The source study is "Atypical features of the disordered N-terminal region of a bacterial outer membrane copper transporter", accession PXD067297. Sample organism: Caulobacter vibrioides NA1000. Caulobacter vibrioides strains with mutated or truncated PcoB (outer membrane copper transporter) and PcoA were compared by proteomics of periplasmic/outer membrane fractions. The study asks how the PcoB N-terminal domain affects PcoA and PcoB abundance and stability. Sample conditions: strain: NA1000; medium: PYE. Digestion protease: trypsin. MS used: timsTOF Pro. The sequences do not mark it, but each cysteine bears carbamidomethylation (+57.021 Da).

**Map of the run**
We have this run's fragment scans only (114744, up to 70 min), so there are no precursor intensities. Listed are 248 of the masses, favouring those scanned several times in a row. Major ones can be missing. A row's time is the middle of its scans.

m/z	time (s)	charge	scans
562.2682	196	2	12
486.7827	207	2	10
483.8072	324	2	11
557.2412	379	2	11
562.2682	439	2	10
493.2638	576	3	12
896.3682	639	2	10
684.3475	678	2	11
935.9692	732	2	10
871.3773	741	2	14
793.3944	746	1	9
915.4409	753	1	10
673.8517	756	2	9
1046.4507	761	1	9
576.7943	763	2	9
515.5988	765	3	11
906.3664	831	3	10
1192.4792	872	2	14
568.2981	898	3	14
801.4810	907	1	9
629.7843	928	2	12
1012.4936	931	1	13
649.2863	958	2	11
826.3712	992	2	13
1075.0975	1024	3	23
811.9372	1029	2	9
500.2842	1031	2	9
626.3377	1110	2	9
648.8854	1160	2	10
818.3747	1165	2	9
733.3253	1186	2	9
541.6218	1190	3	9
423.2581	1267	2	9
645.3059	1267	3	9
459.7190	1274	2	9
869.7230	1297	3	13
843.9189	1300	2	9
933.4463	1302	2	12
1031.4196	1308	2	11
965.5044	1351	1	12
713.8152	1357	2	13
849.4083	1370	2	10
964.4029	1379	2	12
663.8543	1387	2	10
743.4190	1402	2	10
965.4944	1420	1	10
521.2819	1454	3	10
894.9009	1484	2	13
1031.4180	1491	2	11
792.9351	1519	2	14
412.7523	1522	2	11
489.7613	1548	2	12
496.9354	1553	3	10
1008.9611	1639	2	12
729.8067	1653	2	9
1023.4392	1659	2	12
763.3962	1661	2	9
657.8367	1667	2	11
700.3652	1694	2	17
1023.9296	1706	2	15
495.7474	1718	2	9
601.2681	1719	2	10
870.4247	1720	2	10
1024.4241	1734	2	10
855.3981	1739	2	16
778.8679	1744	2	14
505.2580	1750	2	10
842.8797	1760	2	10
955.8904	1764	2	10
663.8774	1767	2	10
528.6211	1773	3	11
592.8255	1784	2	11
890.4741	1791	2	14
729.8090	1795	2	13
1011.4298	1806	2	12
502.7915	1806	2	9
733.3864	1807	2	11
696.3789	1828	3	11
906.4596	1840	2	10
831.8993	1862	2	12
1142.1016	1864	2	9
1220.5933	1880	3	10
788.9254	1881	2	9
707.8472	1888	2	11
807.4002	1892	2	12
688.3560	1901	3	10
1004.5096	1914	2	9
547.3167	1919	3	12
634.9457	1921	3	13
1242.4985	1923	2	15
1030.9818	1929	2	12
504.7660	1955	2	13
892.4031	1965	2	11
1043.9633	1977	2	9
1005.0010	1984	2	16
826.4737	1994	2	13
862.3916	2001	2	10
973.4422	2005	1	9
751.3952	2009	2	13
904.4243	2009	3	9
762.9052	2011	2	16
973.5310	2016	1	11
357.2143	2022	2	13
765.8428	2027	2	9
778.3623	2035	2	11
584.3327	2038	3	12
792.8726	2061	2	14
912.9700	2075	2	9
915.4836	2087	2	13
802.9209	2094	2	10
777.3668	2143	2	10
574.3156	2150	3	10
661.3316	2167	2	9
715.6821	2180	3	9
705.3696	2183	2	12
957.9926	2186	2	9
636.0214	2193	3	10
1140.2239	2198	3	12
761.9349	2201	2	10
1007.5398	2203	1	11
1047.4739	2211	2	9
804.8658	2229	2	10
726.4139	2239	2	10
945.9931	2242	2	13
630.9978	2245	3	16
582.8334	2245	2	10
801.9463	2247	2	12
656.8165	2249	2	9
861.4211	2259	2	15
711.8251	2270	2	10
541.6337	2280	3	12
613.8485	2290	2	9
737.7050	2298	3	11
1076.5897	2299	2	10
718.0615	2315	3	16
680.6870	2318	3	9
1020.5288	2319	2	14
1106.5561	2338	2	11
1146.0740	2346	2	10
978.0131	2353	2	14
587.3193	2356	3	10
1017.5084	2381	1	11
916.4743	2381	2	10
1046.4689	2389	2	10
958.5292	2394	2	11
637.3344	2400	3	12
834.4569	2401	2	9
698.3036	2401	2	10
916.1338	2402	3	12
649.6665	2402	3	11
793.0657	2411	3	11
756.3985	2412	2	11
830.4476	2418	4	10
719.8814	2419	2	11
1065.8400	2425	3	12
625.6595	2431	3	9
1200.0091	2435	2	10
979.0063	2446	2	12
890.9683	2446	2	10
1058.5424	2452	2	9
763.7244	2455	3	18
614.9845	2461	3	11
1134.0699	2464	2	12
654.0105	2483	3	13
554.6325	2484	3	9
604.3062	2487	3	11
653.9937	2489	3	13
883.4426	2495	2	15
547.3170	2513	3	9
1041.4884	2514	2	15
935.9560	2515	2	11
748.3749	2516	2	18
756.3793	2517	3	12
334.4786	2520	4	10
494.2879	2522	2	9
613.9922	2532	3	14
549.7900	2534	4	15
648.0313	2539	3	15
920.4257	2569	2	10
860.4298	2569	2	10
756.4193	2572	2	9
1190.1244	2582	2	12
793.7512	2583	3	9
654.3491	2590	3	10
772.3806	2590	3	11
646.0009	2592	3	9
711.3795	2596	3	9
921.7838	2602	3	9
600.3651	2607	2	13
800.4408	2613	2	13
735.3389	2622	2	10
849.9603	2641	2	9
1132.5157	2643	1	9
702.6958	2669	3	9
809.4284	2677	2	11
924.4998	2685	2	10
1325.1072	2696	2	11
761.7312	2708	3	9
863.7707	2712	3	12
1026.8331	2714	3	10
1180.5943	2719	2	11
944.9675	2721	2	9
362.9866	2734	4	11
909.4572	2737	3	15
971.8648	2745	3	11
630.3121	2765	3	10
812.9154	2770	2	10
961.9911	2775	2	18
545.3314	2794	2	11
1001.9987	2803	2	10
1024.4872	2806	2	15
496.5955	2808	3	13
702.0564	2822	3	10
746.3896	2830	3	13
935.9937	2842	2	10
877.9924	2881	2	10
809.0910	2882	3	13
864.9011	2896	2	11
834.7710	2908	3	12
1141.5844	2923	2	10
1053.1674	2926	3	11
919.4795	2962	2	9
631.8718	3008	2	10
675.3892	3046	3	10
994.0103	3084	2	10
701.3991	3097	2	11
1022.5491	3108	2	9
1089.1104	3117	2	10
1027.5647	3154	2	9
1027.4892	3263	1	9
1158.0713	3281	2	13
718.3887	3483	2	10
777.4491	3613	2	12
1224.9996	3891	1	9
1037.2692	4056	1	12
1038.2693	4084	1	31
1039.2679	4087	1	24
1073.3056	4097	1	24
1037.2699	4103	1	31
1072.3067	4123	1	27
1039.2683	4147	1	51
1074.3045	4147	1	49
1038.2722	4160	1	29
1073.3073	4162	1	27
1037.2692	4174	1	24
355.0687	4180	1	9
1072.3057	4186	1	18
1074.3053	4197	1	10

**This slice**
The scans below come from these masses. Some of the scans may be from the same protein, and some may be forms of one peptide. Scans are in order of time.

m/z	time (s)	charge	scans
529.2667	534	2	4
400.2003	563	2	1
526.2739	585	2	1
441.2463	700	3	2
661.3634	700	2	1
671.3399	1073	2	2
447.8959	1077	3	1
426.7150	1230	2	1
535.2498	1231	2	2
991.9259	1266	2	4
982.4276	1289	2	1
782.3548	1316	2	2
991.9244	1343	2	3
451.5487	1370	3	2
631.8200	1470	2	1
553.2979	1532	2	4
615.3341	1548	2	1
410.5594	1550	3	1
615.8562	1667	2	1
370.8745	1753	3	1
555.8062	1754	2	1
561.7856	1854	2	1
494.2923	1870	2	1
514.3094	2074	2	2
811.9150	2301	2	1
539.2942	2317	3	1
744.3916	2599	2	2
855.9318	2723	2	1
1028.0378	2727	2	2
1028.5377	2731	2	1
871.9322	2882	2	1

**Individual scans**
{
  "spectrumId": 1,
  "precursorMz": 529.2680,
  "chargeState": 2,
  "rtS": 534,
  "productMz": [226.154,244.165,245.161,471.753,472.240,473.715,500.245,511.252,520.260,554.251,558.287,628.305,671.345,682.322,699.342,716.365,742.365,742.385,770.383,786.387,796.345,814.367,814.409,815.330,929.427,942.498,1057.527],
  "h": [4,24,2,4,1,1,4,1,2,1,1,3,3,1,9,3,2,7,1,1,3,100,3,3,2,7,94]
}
Explained peaks: y2 +PK (244.17), y6 (558.29), y9 +RVE (942.50), y9++ (471.75), b4 (500.25), b6 +AG (628.31), b7 +A (699.34), b8 +D (814.37), y2-H2O (226.15), b5-NH3 (554.25), a7 (671.35), precursor-H2O++ (520.26), precursor (1057.53)
Likeliest peptide: DRVEAGADPK - firm

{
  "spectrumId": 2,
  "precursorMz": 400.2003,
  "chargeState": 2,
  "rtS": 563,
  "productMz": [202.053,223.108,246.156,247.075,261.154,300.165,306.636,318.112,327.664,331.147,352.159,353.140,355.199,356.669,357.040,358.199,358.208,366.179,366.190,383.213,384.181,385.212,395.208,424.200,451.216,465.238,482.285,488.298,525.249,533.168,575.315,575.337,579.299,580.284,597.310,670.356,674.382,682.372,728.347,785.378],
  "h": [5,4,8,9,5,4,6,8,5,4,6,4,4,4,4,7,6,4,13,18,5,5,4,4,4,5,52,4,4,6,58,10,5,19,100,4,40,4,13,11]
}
Explained peaks: y2 +AR (246.16), y3 +H (383.21), y4 +V (482.29), y5 +D (597.31), y6 +M (728.35), b3 +AMD (318.11), y3-NH3 (366.19), y5-H2O (579.30), y5-NH3 (580.28), int(MD) (247.08), int(DVH) (352.16)
Likeliest peptide: AMDVHAR - good

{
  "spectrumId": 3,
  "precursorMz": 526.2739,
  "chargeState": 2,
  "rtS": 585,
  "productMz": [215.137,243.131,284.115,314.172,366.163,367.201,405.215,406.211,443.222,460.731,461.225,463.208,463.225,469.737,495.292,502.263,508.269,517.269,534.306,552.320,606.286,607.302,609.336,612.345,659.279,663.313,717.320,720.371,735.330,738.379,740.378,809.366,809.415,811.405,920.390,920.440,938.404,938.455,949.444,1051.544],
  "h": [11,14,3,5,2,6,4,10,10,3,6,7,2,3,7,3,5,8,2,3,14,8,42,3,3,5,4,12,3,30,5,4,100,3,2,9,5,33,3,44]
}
Explained peaks: y3 +YGK (367.20), y4 +K (495.29), y5 +G (552.32), y6 +G (609.34), y7 +E (738.38), y8 +A (809.42), y8++ (405.22), y9 +E (938.46), y9++ (469.74), b2 +IE (243.13), b3 +A (314.17), b4 +E (443.22), y7-H2O (720.37), y9-H2O (920.44), y9-H2O++ (460.73), y9-NH3++ (461.23), a2 (215.14), precursor-H2O++ (517.27), precursor (1051.54), int(GGKY) (406.21)
Likeliest peptide: IEAEGGKYGK - firm

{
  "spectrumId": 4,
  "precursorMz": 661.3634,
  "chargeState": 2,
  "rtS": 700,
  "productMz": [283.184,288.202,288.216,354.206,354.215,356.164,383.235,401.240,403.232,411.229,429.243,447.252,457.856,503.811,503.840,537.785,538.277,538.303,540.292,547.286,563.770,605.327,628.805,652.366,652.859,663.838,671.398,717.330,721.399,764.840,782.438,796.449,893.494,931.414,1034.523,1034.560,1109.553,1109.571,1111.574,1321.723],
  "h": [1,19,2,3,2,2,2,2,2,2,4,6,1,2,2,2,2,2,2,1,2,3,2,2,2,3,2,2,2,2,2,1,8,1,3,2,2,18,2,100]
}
Explained peaks: y2 +IR (288.20), y3 +D (403.23), y4 +H (540.29), y6 +QK (796.45), y7 +P (893.49), y7++ (447.25), y9 +SE (1109.57), b7 (782.44), b9 +HD (1034.52), b4-H2O (411.23), precursor-H2O++ (652.37), precursor-NH3++ (652.86), precursor (1321.72), int(PQK) (354.22)
Likeliest peptide: LVSEPQKHDIR - firm

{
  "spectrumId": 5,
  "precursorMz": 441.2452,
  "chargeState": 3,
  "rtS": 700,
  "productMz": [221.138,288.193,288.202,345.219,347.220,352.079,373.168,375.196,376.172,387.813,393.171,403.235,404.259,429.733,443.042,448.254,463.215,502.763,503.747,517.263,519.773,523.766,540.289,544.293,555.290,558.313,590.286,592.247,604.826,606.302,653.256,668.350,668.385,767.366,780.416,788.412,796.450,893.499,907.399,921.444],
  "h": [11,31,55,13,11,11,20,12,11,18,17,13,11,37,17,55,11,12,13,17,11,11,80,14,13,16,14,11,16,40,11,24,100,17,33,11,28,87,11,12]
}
The same neutral mass as scan 4, in a different charge state and at about the same time. The peaks in common include scan 4's y2, y3, y4, y6 and y7.
Explained peaks: y2 +IR (288.20), y3 +D (403.24), y4 +H (540.29), y5 +K (668.39), y6 +Q (796.45), y7 +P (893.50), y9++ +SE (555.29), y10++ +V (604.83), y8-H2O++ (502.76), int(PQKHD) (606.30)
Likeliest peptide: LVSEPQKHDIR - firm

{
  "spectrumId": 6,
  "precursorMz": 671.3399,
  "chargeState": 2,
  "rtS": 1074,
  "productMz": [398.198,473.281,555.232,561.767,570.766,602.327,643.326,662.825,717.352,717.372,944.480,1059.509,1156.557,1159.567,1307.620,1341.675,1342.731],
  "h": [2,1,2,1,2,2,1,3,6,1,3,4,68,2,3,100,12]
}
Explained peaks: y4 (473.28), y5 +E (602.33), y6 +D (717.35), y8 +NL (944.48), y9 +D (1059.51), y10 +P (1156.56), b4 (398.20), precursor-NH3++ (662.83), precursor (1341.68)
Likeliest peptide: GKPDNLDEIGQR - firm

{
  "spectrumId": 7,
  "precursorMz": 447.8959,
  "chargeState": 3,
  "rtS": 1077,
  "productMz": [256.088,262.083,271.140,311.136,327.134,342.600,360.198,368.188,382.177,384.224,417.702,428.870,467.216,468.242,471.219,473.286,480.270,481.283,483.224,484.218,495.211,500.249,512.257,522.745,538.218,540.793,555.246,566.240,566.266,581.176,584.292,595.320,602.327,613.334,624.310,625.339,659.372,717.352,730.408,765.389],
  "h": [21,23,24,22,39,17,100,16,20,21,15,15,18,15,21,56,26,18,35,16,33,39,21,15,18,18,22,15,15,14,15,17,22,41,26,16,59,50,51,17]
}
Same neutral mass as scan 6, at another charge and at about the same time. Shared peaks include scan 6's y4, y5 and y6.
Explained peaks: y3 +GQR (360.20), y4 +I (473.29), y5 +E (602.33), y6 +D (717.35), b6 (625.34), b11++ (584.29), b5-NH3 (495.21), b9-NH3++ (483.22), int(PDNLD) (555.25)
Likeliest peptide: GKPDNLDEIGQR - good

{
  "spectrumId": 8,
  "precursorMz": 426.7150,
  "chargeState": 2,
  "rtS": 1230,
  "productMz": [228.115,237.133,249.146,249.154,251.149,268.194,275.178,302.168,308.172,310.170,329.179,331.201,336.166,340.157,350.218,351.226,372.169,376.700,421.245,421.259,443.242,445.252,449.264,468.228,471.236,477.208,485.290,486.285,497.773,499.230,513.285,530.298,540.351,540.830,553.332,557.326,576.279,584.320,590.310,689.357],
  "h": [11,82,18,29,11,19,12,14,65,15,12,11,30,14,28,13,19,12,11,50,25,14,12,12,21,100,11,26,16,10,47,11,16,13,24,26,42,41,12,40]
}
Explained peaks: y5-H2O (513.29)
Likeliest peptide: SAYGALDR - tentative

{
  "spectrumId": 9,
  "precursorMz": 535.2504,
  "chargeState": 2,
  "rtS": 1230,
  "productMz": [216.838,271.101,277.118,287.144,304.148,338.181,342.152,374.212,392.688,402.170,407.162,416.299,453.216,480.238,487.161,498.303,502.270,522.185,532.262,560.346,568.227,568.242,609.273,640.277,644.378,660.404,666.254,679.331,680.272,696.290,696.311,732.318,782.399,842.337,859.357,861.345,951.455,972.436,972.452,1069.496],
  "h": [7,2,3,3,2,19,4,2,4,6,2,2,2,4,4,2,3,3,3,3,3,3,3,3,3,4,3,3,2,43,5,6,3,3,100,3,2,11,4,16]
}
Explained peaks: y2 +YR (338.18), y3 +D (453.22), y4 +D (568.24), y6 +GA (696.29), y7 +Y (859.36), y8 +I (972.44), b3 +PIY (374.21), b5 +GA (502.27), b7 +DD (732.32), y7-NH3 (842.34), precursor (1069.50)
Likeliest peptide: PIYGADDYR - firm

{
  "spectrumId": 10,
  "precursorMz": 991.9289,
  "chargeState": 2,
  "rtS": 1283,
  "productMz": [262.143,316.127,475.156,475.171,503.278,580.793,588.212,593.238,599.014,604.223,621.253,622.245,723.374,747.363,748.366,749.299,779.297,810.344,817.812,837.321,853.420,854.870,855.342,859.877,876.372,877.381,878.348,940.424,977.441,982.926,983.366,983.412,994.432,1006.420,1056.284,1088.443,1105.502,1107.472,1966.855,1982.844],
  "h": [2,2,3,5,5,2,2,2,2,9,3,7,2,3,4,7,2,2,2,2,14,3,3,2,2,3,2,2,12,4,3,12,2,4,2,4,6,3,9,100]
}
Explained peaks: y2 +DK (262.14), y4 +LQ (503.28), y6 +DE (747.36), y8 +TE (977.44), y9 +Q (1105.50), y13++ (810.34), b5 (622.25), b7 +QQ (878.35), b8 +Q (1006.42), b9 +T (1107.47), b5-H2O (604.22), precursor-H2O++ (982.93), precursor-NH3++ (983.41), precursor (1982.84), int(Q[Deamidated]SEE) (475.17)
Likeliest peptide: FQ[Deamidated]SEEQQQTEDELQDK - tentative; alternatively FQSEEQ[Deamidated]QQTEDELQDK - speculative; alternatively FQSEEQQ[Deamidated]QTEDELQDK - speculative

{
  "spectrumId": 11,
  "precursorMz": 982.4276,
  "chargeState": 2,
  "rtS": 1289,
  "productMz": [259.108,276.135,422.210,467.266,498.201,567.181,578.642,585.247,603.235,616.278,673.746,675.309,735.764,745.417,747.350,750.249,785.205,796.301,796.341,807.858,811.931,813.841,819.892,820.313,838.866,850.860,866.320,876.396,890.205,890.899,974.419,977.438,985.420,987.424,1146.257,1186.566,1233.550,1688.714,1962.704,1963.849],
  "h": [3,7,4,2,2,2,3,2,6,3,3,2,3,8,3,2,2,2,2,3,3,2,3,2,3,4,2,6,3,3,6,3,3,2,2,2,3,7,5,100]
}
Explained peaks: y6 (747.35), y7 +E (876.40), y8 +T (977.44), y10 +QQ (1233.55), y14 (1688.71), b2 +FQ (276.14), b5 +S[Dehydrated]EE (603.24), b8 +QQQ (987.42), b2-NH3 (259.11), precursor (1963.85)
Likeliest peptide: FQS[Dehydrated]EEQQQTEDELQDK - speculative; alternatively FQSEE[Dehydrated]QQQTEDELQDK - speculative; alternatively FQSE[Dehydrated]EQQQTEDELQDK - speculative

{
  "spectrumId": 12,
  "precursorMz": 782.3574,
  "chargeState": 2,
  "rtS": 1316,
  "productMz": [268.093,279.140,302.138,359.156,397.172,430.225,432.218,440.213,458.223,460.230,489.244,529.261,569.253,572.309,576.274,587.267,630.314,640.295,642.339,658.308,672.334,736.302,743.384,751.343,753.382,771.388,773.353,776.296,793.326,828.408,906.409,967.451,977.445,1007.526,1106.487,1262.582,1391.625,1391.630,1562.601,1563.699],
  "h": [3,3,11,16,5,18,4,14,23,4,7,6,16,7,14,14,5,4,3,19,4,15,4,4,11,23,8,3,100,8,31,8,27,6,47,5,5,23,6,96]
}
Explained peaks: y4 (432.22), y5 +G (489.24), y6 +S (576.27), y7 +C (736.30), y8 +G (793.33), y8++ (397.17), y9 +L (906.41), y10 +A (977.45), y11 +E (1106.49), y13 +GV (1262.58), y14 +E (1391.63), b3 +TAE (302.14), b4 +G (359.16), b5 +V (458.22), b6 +E (587.27), b7 +A (658.31), b8 +L (771.39), b9 +G (828.41), y8-NH3 (776.30), b5-H2O (440.21), b6-H2O (569.25), b7-H2O (640.30), b8-H2O (753.38), precursor-H2O++ (773.35), precursor (1563.70)
Likeliest peptide: TAEGVEALGCSGGAER - firm

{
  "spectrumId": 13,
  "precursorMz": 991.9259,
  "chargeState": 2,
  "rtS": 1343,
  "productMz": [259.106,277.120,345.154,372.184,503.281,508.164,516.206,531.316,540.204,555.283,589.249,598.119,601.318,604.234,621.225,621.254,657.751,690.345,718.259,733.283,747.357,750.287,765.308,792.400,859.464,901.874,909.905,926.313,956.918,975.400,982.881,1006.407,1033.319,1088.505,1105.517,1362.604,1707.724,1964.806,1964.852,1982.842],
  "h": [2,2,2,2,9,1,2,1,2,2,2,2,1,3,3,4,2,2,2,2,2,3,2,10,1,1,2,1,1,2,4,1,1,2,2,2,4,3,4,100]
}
Explained peaks: y4 (503.28), y6 +DE (747.36), y9 +QTE (1105.52), y11 +Q[Deamidated]Q (1362.60), y14 +SEE (1707.72), b5 (621.25), b6 +Q[Deamidated] (750.29), b8 +QQ (1006.41), y3-H2O (372.18), b2-NH3 (259.11), b3-H2O (345.15), b5-NH3 (604.23), precursor (1982.84)
Likeliest peptide: FQSEEQ[Deamidated]QQTEDELQDK - fair; alternatively FQSEEQQ[Deamidated]QTEDELQDK - speculative

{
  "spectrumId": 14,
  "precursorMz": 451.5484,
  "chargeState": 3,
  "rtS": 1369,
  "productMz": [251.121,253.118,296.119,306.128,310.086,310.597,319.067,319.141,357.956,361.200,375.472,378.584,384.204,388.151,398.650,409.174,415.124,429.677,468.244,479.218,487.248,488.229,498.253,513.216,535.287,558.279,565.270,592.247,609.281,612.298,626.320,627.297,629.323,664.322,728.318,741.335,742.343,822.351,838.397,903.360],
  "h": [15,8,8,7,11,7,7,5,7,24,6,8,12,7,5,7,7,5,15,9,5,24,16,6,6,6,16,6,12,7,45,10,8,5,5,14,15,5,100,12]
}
Explained peaks: y2 +WR (361.20), y3 +H (498.25), y4 +Q (626.32), y5 +D (741.34), y6 +P (838.40), y7++ +H (488.23), b5 (612.30), y4-NH3 (609.28), y7-H2O++ (479.22), a2 (251.12), int(FVH) (384.20)
Likeliest peptide: MFVHPDQHWR - firm

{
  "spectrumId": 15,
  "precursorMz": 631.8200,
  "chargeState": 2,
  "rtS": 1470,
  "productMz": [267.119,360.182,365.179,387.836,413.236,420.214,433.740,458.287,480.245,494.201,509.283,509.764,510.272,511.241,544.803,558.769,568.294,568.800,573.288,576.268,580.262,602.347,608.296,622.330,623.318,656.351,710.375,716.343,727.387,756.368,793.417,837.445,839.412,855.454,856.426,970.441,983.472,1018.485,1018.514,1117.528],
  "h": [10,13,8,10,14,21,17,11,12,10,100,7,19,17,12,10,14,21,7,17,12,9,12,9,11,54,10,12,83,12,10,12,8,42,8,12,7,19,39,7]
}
Explained peaks: y4 (509.28), y5 +F (656.35), y6 +A (727.39), y7 +Q (855.45), y8 +Y (1018.51), y8++ (509.76), b9++ (558.77), y6-NH3 (710.38), precursor-NH3++ (623.32)
Likeliest peptide: LMYQAFPHQK - firm

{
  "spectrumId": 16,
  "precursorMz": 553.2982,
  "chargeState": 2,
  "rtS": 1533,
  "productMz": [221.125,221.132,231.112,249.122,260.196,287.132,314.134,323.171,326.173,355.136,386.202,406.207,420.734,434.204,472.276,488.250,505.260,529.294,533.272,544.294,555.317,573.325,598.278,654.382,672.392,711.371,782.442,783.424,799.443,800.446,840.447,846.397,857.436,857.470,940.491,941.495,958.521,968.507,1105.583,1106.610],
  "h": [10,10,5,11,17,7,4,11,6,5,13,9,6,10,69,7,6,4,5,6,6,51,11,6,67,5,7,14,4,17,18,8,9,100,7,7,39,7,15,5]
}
Explained peaks: y2 +IK (260.20), y4 +PD (472.28), y5 +T (573.33), y6 +V (672.39), y7 +Q (800.45), y8 +G (857.47), y9 +T (958.52), b2 +FT (249.12), b4 +GQ (434.20), b5 +V (533.27), b8 +TPD (846.40), y5-H2O (555.32), y6-H2O (654.38), y7-H2O (782.44), y7-NH3 (783.42), y8-NH3 (840.45), y9-NH3 (941.50), b2-H2O (231.11), a2 (221.13), a4 (406.21), precursor-H2O++ (544.29), precursor (1105.58), int(TGQ) (287.13), int(TPD) (314.13), int(PDI) (326.17), int(TGQV) (386.20)
Likeliest peptide: FTGQVTPDIK - firm

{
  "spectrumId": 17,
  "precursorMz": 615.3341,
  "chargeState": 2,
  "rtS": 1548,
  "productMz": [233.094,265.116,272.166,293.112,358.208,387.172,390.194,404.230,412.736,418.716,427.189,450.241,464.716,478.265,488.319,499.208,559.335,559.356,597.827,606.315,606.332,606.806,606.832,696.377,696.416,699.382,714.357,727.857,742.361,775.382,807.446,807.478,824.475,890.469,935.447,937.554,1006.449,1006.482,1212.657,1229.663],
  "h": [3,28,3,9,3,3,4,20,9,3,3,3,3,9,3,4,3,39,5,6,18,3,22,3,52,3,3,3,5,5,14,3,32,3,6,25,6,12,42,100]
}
Explained peaks: y4 (488.32), y5 +A (559.36), y6 +H (696.42), y7 +Q (824.48), y7++ (412.74), y8 +I (937.55), b2 +EY (293.11), b6 (742.36), y3-NH3 (358.21), y7-NH3 (807.45), y7-NH3++ (404.23), a2 (265.12), a6 (714.36), precursor-H2O++ (606.33), precursor-NH3++ (606.83), precursor (1229.66)
Likeliest peptide: EYIQHALLSR - firm

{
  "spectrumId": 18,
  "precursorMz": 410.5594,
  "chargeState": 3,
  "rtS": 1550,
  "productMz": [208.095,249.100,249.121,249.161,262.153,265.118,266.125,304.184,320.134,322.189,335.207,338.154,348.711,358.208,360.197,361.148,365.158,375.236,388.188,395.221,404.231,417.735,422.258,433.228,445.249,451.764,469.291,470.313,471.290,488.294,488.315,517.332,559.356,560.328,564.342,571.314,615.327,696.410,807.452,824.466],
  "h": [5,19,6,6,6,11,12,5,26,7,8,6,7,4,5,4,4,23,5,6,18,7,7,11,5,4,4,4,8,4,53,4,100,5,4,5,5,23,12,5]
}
Same neutral mass as scan 17, in a different charge state and at about the same time. Recurring here: that scan's y4, y5, y6 and y7.
Explained peaks: y2 +SR (262.15), y3 +L (375.24), y4 +L (488.32), y5 +A (559.36), y6 +H (696.41), y6++ (348.71), y7 +Q (824.47), y8++ +I (469.29), y3-NH3 (358.21), y4-H2O (470.31), y4-NH3 (471.29), y7-NH3 (807.45), y7-NH3++ (404.23), b3-H2O (388.19), a2 (265.12), int(QH) (266.13), int(HAL) (322.19)
Likeliest peptide: EYIQHALLSR - firm

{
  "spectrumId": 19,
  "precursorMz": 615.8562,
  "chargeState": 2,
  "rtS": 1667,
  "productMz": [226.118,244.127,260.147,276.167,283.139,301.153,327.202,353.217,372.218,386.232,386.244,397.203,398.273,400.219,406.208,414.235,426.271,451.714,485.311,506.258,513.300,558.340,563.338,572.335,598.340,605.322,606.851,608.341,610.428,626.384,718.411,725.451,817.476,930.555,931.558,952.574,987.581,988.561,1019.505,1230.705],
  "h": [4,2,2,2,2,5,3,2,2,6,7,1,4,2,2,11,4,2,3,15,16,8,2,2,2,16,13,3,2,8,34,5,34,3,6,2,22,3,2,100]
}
Explained peaks: y2 +TR (276.17), y4 +TE (506.26), y5 +V (605.32), y6 +L (718.41), y7 +V (817.48), y8 +L (930.56), y9 +G (987.58), y10++ +K (558.34), b2 +DK (244.13), b3 +G (301.15), b4 +L (414.24), b5 +V (513.30), b6 +L (626.38), b7 +V (725.45), b2-H2O (226.12), b3-H2O (283.14), b4-NH3 (397.20), precursor-H2O++ (606.85), precursor (1230.71), int(KGLV) (398.27)
Likeliest peptide: DKGLVLVTETR - firm

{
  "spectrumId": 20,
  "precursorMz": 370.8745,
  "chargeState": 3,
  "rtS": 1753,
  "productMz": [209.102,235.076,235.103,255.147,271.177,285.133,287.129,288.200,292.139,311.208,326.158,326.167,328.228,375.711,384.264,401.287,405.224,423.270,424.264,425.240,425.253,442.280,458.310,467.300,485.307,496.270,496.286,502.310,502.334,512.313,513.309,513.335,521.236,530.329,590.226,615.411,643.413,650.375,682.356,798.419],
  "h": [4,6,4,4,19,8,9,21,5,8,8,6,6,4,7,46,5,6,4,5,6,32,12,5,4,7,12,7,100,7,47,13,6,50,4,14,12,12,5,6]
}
Explained peaks: y2 +LR (288.20), y4 +PG (442.28), y5 +A (513.31), y6 +H (650.38), y2-NH3 (271.18), y4-H2O (424.26), y4-NH3 (425.25), y5-NH3 (496.29), b6-H2O++ (326.17)
Likeliest peptide: VVDFHAPGLR - good

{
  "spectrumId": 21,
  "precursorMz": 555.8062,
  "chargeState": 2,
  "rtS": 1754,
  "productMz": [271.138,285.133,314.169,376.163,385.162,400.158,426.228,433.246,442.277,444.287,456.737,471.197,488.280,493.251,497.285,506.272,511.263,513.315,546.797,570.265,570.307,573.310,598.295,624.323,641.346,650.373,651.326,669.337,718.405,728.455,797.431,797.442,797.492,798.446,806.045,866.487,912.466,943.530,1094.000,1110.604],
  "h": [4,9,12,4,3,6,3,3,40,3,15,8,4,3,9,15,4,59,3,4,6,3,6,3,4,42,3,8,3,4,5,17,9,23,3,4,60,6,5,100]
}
Same neutral mass as scan 20, in a different charge state and at about the same time. Recurring here: that scan's y4, y5 and y6.
Explained peaks: y4 (442.28), y5 +A (513.32), y6 +H (650.37), y7 +F (797.44), y8 +D (912.47), y8++ (456.74), y9++ +V (506.27), b3 +VVD (314.17), b5 +FH (598.30), b6 +A (669.34), b6-H2O (651.33), a5 (570.31), precursor-H2O++ (546.80), precursor (1110.60), int(FH) (285.13), int(DFHA) (471.20)
Likeliest peptide: VVDFHAPGLR - firm

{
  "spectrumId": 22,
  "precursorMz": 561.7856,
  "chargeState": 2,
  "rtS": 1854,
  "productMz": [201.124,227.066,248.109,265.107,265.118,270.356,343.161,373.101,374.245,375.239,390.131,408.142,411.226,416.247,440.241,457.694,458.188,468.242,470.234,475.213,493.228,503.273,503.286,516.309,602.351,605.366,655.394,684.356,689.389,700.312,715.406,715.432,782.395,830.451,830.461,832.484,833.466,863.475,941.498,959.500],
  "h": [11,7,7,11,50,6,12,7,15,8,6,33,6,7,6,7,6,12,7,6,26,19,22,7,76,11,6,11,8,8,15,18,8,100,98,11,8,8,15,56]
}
Explained peaks: y3 +NLK (374.25), y4 +E (503.29), y5 +V (602.35), y6 +I (715.43), y7 +D (830.46), y8 +E (959.50), b3 +YED (408.14), y8-H2O (941.50), b3-H2O (390.13), a2 (265.12), int(VEN) (343.16)
Likeliest peptide: YEDIVENLK - firm

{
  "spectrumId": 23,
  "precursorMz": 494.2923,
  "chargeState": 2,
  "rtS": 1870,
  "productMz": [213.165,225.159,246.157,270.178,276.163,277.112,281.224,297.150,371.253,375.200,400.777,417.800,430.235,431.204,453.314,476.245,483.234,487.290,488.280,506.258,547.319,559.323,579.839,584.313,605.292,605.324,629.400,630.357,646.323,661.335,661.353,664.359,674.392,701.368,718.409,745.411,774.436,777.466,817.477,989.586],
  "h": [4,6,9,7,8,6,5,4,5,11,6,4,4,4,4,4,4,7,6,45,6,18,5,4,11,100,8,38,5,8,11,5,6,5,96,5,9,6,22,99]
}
Relative to scan 19, the neutral mass is about 243.13 Da lighter. Recurring here: scan 19's y2, y4, y5, y6 and y7. Shifted by that mass: scan 19's b5 to 270.18 (b3 here).
Explained peaks: y2 +TR (276.16), y4 +TE (506.26), y5 +V (605.32), y6 +L (718.41), y7 +V (817.48), b3 +GLV (270.18)
Likeliest peptide: GLVLVTETR - firm
Probable second peptide in the scan: GDALAALEAR [z=2] - y2 (246.16), y3 (375.20), y4 (488.28), y5 (559.32), y6 (630.36)

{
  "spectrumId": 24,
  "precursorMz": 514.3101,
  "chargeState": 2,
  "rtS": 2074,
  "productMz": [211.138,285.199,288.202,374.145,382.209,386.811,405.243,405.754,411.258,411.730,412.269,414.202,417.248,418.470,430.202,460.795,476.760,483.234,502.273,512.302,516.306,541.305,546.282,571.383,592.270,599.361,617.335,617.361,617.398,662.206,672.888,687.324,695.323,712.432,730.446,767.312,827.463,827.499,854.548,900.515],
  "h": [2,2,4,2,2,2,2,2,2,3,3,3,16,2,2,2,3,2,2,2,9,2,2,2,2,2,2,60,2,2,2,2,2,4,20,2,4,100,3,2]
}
Explained peaks: y2 +IR (288.20), y3 +E (417.25), y4 +V (516.31), y5 +T (617.36), y6 +I (730.45), y7 +P (827.50), b4 (411.26), b5 +T (512.30), y5-H2O (599.36), y6-H2O (712.43), y7-H2O++ (405.24)
Likeliest peptide: TVPITVEIR - firm

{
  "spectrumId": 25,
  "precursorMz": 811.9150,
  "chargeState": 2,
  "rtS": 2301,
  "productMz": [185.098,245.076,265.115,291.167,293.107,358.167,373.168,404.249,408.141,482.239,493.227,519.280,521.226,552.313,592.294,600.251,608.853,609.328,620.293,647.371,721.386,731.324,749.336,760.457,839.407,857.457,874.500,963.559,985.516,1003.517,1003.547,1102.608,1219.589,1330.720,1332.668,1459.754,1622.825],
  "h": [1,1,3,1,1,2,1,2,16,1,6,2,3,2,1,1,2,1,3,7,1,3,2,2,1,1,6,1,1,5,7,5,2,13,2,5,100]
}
Against scan 22, the neutral mass is about 500.26 Da heavier. Shared peaks include that scan's b3. Moved by the same mass: scan 22's y3 to 874.50 (y8 here), y4 to 1003.55 (y9 here), y5 to 1102.61 (y10 here), y7 to 1330.72 (y12 here), y8 to 1459.75 (y13 here).
Explained peaks: y3 +GSK (291.17), y4 +L (404.25), y5 +D (519.28), y6 +K (647.37), y7 +L (760.46), y8 +N (874.50), y9 +E (1003.55), y10 +V (1102.61), y12 +DI (1330.72), y13 +E (1459.75), b3 +YED (408.14), b4 +I (521.23), b5 +V (620.29), b6 +E (749.34), b10 (1219.59), b11 +L (1332.67), y13-H2O++ (721.39), b6-H2O (731.32), a2 (265.12), a4 (493.23), a5 (592.29), precursor (1622.83)
Likeliest peptide: YEDIVENLKDLGSK - firm

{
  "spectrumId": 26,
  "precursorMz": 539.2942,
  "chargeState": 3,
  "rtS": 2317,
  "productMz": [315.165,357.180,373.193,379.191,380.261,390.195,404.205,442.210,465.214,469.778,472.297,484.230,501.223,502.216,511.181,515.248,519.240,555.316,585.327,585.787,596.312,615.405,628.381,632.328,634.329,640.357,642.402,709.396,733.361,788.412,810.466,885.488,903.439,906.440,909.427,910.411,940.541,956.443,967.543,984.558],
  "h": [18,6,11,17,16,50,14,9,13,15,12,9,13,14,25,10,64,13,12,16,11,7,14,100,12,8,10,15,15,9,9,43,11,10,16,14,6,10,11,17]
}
Explained peaks: y4 (390.20), y5 +E (519.24), y6 +L (632.33), y8 +GV (788.41), y9 +D (903.44), b4 (472.30), b6 +GI (642.40), b9 +ADG (885.49), b10 +V (984.56), y5-H2O (501.22), y5-NH3 (502.22), b8-H2O (810.47), b10-NH3 (967.54), b13-H2O++ (640.36), int(GIAD) (357.18), int(MGIA) (373.19)
Likeliest peptide: KLVMGIADGVLEADGK - firm

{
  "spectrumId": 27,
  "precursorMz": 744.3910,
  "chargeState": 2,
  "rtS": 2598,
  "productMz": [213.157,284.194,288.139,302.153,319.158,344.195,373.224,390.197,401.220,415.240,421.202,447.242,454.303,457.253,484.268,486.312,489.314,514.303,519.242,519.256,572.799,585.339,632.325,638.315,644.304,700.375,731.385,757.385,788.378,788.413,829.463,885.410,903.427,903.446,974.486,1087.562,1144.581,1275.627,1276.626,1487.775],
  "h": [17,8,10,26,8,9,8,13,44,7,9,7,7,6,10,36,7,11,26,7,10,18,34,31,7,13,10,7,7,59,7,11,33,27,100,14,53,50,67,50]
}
Compared with scan 26, this peptide measures about 128.09 Da lighter. Recurring here: that scan's y4, y5, y6, y8 and y9. Shifted by that mass: scan 26's b4 to 344.20 (b3 here), b6 to 514.30 (b5 here), b9 to 757.39 (b8 here).
Explained peaks: y3 +DGK (319.16), y4 +A (390.20), y5 +E (519.24), y6 +L (632.33), y7 +V (731.39), y8 +G (788.41), y9 +D (903.45), y10 +A (974.49), y11 +I (1087.56), y12 +G (1144.58), y12++ (572.80), y13 +M (1275.63), y13++ (638.32), b2 +LV (213.16), b3 +M (344.20), b4 +G (401.22), b5 +I (514.30), b6 +A (585.34), b7 +D (700.38), b8 +G (757.39), a4 (373.22), a5 (486.31), precursor (1487.78), int(VMG) (288.14), int(MGI) (302.15), y13 M+1 (1276.63)
Likeliest peptide: LVMGIADGVLEADGK - firm

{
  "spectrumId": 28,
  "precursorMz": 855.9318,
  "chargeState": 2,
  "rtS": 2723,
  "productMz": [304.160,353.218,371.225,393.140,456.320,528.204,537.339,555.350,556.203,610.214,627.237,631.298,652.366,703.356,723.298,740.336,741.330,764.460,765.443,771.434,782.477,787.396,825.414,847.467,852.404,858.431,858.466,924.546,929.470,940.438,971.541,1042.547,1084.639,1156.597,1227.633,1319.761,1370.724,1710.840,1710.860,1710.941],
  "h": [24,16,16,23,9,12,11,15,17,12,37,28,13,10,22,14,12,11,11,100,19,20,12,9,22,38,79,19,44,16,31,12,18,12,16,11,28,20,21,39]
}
Explained peaks: y2 +ER (304.16), y7 (771.43), y8 +S (858.47), y9 +L (971.54), y10 +L (1084.64), b3 +NYD (393.14), b4 +Y (556.20), b5 +A (627.24), b8 +LLS (940.44), b5-NH3 (610.21), b6-NH3 (723.30), a4 (528.20), precursor (1710.86)
Likeliest peptide: NYDYALLSPGTLVER - good
Probable second peptide in the scan: LASVIANLAAGVSGDGAPK [z=2] - b6 (555.35), b8 (782.48), y9 (787.40), y10 (858.43), b10 (924.55), y11 (929.47), y12 (1042.55), y13 (1156.60), y14 (1227.63)

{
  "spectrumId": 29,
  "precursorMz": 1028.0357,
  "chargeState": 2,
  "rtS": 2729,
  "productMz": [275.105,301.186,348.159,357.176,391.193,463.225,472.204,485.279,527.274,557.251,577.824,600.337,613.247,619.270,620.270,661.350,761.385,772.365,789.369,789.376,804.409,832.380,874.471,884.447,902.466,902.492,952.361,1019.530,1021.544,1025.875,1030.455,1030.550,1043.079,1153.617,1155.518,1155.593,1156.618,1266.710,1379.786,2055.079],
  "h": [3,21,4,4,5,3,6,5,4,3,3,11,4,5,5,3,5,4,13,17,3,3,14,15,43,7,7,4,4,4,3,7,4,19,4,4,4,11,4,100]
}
Explained peaks: y3 +PGK (301.19), y6 +EGL (600.34), y12 (1153.62), y13 +I (1266.71), y14 +L (1379.79), b6 (619.27), b8 +GL (789.38), b9 +I (902.47), b9-H2O (884.45), a8 (761.39), precursor-NH3++ (1019.53), precursor (2055.08), int(GVAE) (357.18)
Likeliest peptide: FDGVAEGLIPQSAAVEGLPGK - good

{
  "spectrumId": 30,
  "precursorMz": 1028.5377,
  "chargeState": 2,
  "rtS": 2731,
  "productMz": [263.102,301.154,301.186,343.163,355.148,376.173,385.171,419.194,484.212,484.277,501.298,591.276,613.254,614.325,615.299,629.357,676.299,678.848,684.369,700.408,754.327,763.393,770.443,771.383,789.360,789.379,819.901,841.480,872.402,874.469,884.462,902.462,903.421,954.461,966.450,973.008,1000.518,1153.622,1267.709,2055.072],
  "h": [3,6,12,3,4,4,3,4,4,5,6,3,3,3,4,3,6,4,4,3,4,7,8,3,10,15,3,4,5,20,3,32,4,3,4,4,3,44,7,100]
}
Explained peaks: y3 +PGK (301.19), y8 (770.44), y9 +A (841.48), y12 +PQS (1153.62), b2 +FD (263.10), b4 +GV (419.19), b7 +AEG (676.30), b8 +L (789.38), b9 +I (902.46), b9-H2O (884.46), a9 (874.47), precursor (2055.07), int(DGVA) (343.16)
Likeliest peptide: FDGVAEGLIPQSAAVEGLPGK picked at isotope +1 - good

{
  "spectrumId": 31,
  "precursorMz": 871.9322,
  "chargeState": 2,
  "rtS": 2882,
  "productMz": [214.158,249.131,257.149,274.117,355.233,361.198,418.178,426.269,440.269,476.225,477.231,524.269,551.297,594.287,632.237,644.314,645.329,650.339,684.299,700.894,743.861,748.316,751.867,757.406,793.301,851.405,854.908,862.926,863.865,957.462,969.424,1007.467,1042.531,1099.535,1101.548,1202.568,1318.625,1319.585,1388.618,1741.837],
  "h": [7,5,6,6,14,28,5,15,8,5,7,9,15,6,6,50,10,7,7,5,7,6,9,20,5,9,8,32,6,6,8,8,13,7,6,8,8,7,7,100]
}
Explained peaks: y2 +WR (361.20), y3 +D (476.23), y5 +PA (644.31), y6 +L (757.41), y9 +GLD (1042.53), y10 +C (1202.57), y12 +AD (1388.62), b3 +QLL (355.23), b4 +A (426.27), b10 (1099.54), b5-NH3 (524.27), b6-NH3 (684.30), b9-NH3 (969.42), a2 (214.16), precursor-H2O++ (862.93)
Likeliest peptide: QLLADCGLDLPADWR - firm

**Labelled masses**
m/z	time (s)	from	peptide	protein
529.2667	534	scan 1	DRVEAGADPK	Sulfotransferase family protein (A0A0H3C5R1)
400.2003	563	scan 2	AMDVHAR	DUF4139 domain-containing protein (A0A0H3C7A5)
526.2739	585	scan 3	IEAEGGKYGK	fabA
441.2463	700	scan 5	LVSEPQKHDIR	DUF4139 domain-containing protein (A0A0H3C7A5)
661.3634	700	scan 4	LVSEPQKHDIR	DUF4139 domain-containing protein (A0A0H3C7A5)
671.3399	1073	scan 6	GKPDNLDEIGQR	Sulfotransferase family protein (A0A0H3C5R1)
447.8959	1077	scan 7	GKPDNLDEIGQR	Sulfotransferase family protein (A0A0H3C5R1)
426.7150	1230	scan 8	SAYGALDR (uncertain)	stpA, if the peptide is right
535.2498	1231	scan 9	PIYGADDYR	stpA
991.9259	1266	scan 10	FQ[Deamidated]SEEQQQTEDELQDK (site uncertain)	CSN2 of Bos taurus, a contaminant
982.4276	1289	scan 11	FQS[Dehydrated]EEQQQTEDELQDK (only a guess)	CSN2 of Bos taurus, a contaminant, if the peptide is right
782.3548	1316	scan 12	TAEGVEALGCSGGAER	DUF4139 domain-containing protein (A0A0H3C7A5)
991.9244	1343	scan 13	FQSEEQ[Deamidated]QQTEDELQDK (site uncertain)	CSN2 of Bos taurus, a contaminant
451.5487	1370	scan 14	MFVHPDQHWR	Sulfotransferase family protein (A0A0H3C5R1)
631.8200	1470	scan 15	LMYQAFPHQK	cdzB
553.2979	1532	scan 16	FTGQVTPDIK	fabA
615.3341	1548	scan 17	EYIQHALLSR	Sulfotransferase family protein (A0A0H3C5R1)
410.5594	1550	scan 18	EYIQHALLSR	Sulfotransferase family protein (A0A0H3C5R1)
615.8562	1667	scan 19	DKGLVLVTETR	DUF4139 domain-containing protein (A0A0H3C7A5)
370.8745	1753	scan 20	VVDFHAPGLR	Sulfotransferase family protein (A0A0H3C5R1)
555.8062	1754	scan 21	VVDFHAPGLR	Sulfotransferase family protein (A0A0H3C5R1)
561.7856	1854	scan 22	YEDIVENLK	Sulfotransferase family protein (A0A0H3C5R1)
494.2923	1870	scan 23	GLVLVTETR	DUF4139 domain-containing protein (A0A0H3C7A5)
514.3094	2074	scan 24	TVPITVEIR	DUF4139 domain-containing protein (A0A0H3C7A5)
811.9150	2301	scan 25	YEDIVENLKDLGSK	Sulfotransferase family protein (A0A0H3C5R1)
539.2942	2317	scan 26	KLVMGIADGVLEADGK	fabA
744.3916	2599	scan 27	LVMGIADGVLEADGK	fabA
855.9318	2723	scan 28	NYDYALLSPGTLVER	DUF4139 domain-containing protein (A0A0H3C7A5)
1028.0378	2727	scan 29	FDGVAEGLIPQSAAVEGLPGK	DUF4139 domain-containing protein (A0A0H3C7A5)
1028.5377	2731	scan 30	FDGVAEGLIPQSAAVEGLPGK picked at isotope +1	DUF4139 domain-containing protein (A0A0H3C7A5)
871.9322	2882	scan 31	QLLADCGLDLPADWR	Sulfotransferase family protein (A0A0H3C5R1)

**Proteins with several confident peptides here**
- Scans 1, 6, 7, 14, 17, 18, 20, 21, 22, 25 and 31: 8 peptides of Sulfotransferase family protein (CCNA_01156, A0A0H3C5R1). These scans cover residues 7-18, 47-56, 58-67, 175-188, 196-220 and 246-255 of its 261 residues.
- Scans 2, 4, 5, 12, 19, 23, 24, 28, 29 and 30: 8 peptides of DUF4139 domain-containing protein (CCNA_01089, A0A0H3C7A5). These scans cover residues 92-102, 115-135, 140-154, 190-205, 476-482, 509-517 and 527-537 of its 563 residues.
- Scans 3, 16, 26 and 27: 4 peptides of 3-hydroxydecanoyl-[acyl-carrier-protein] dehydratase (fabA, B8GVZ8). These scans cover residues 41-50, 112-121 and 136-151 of its 170 residues.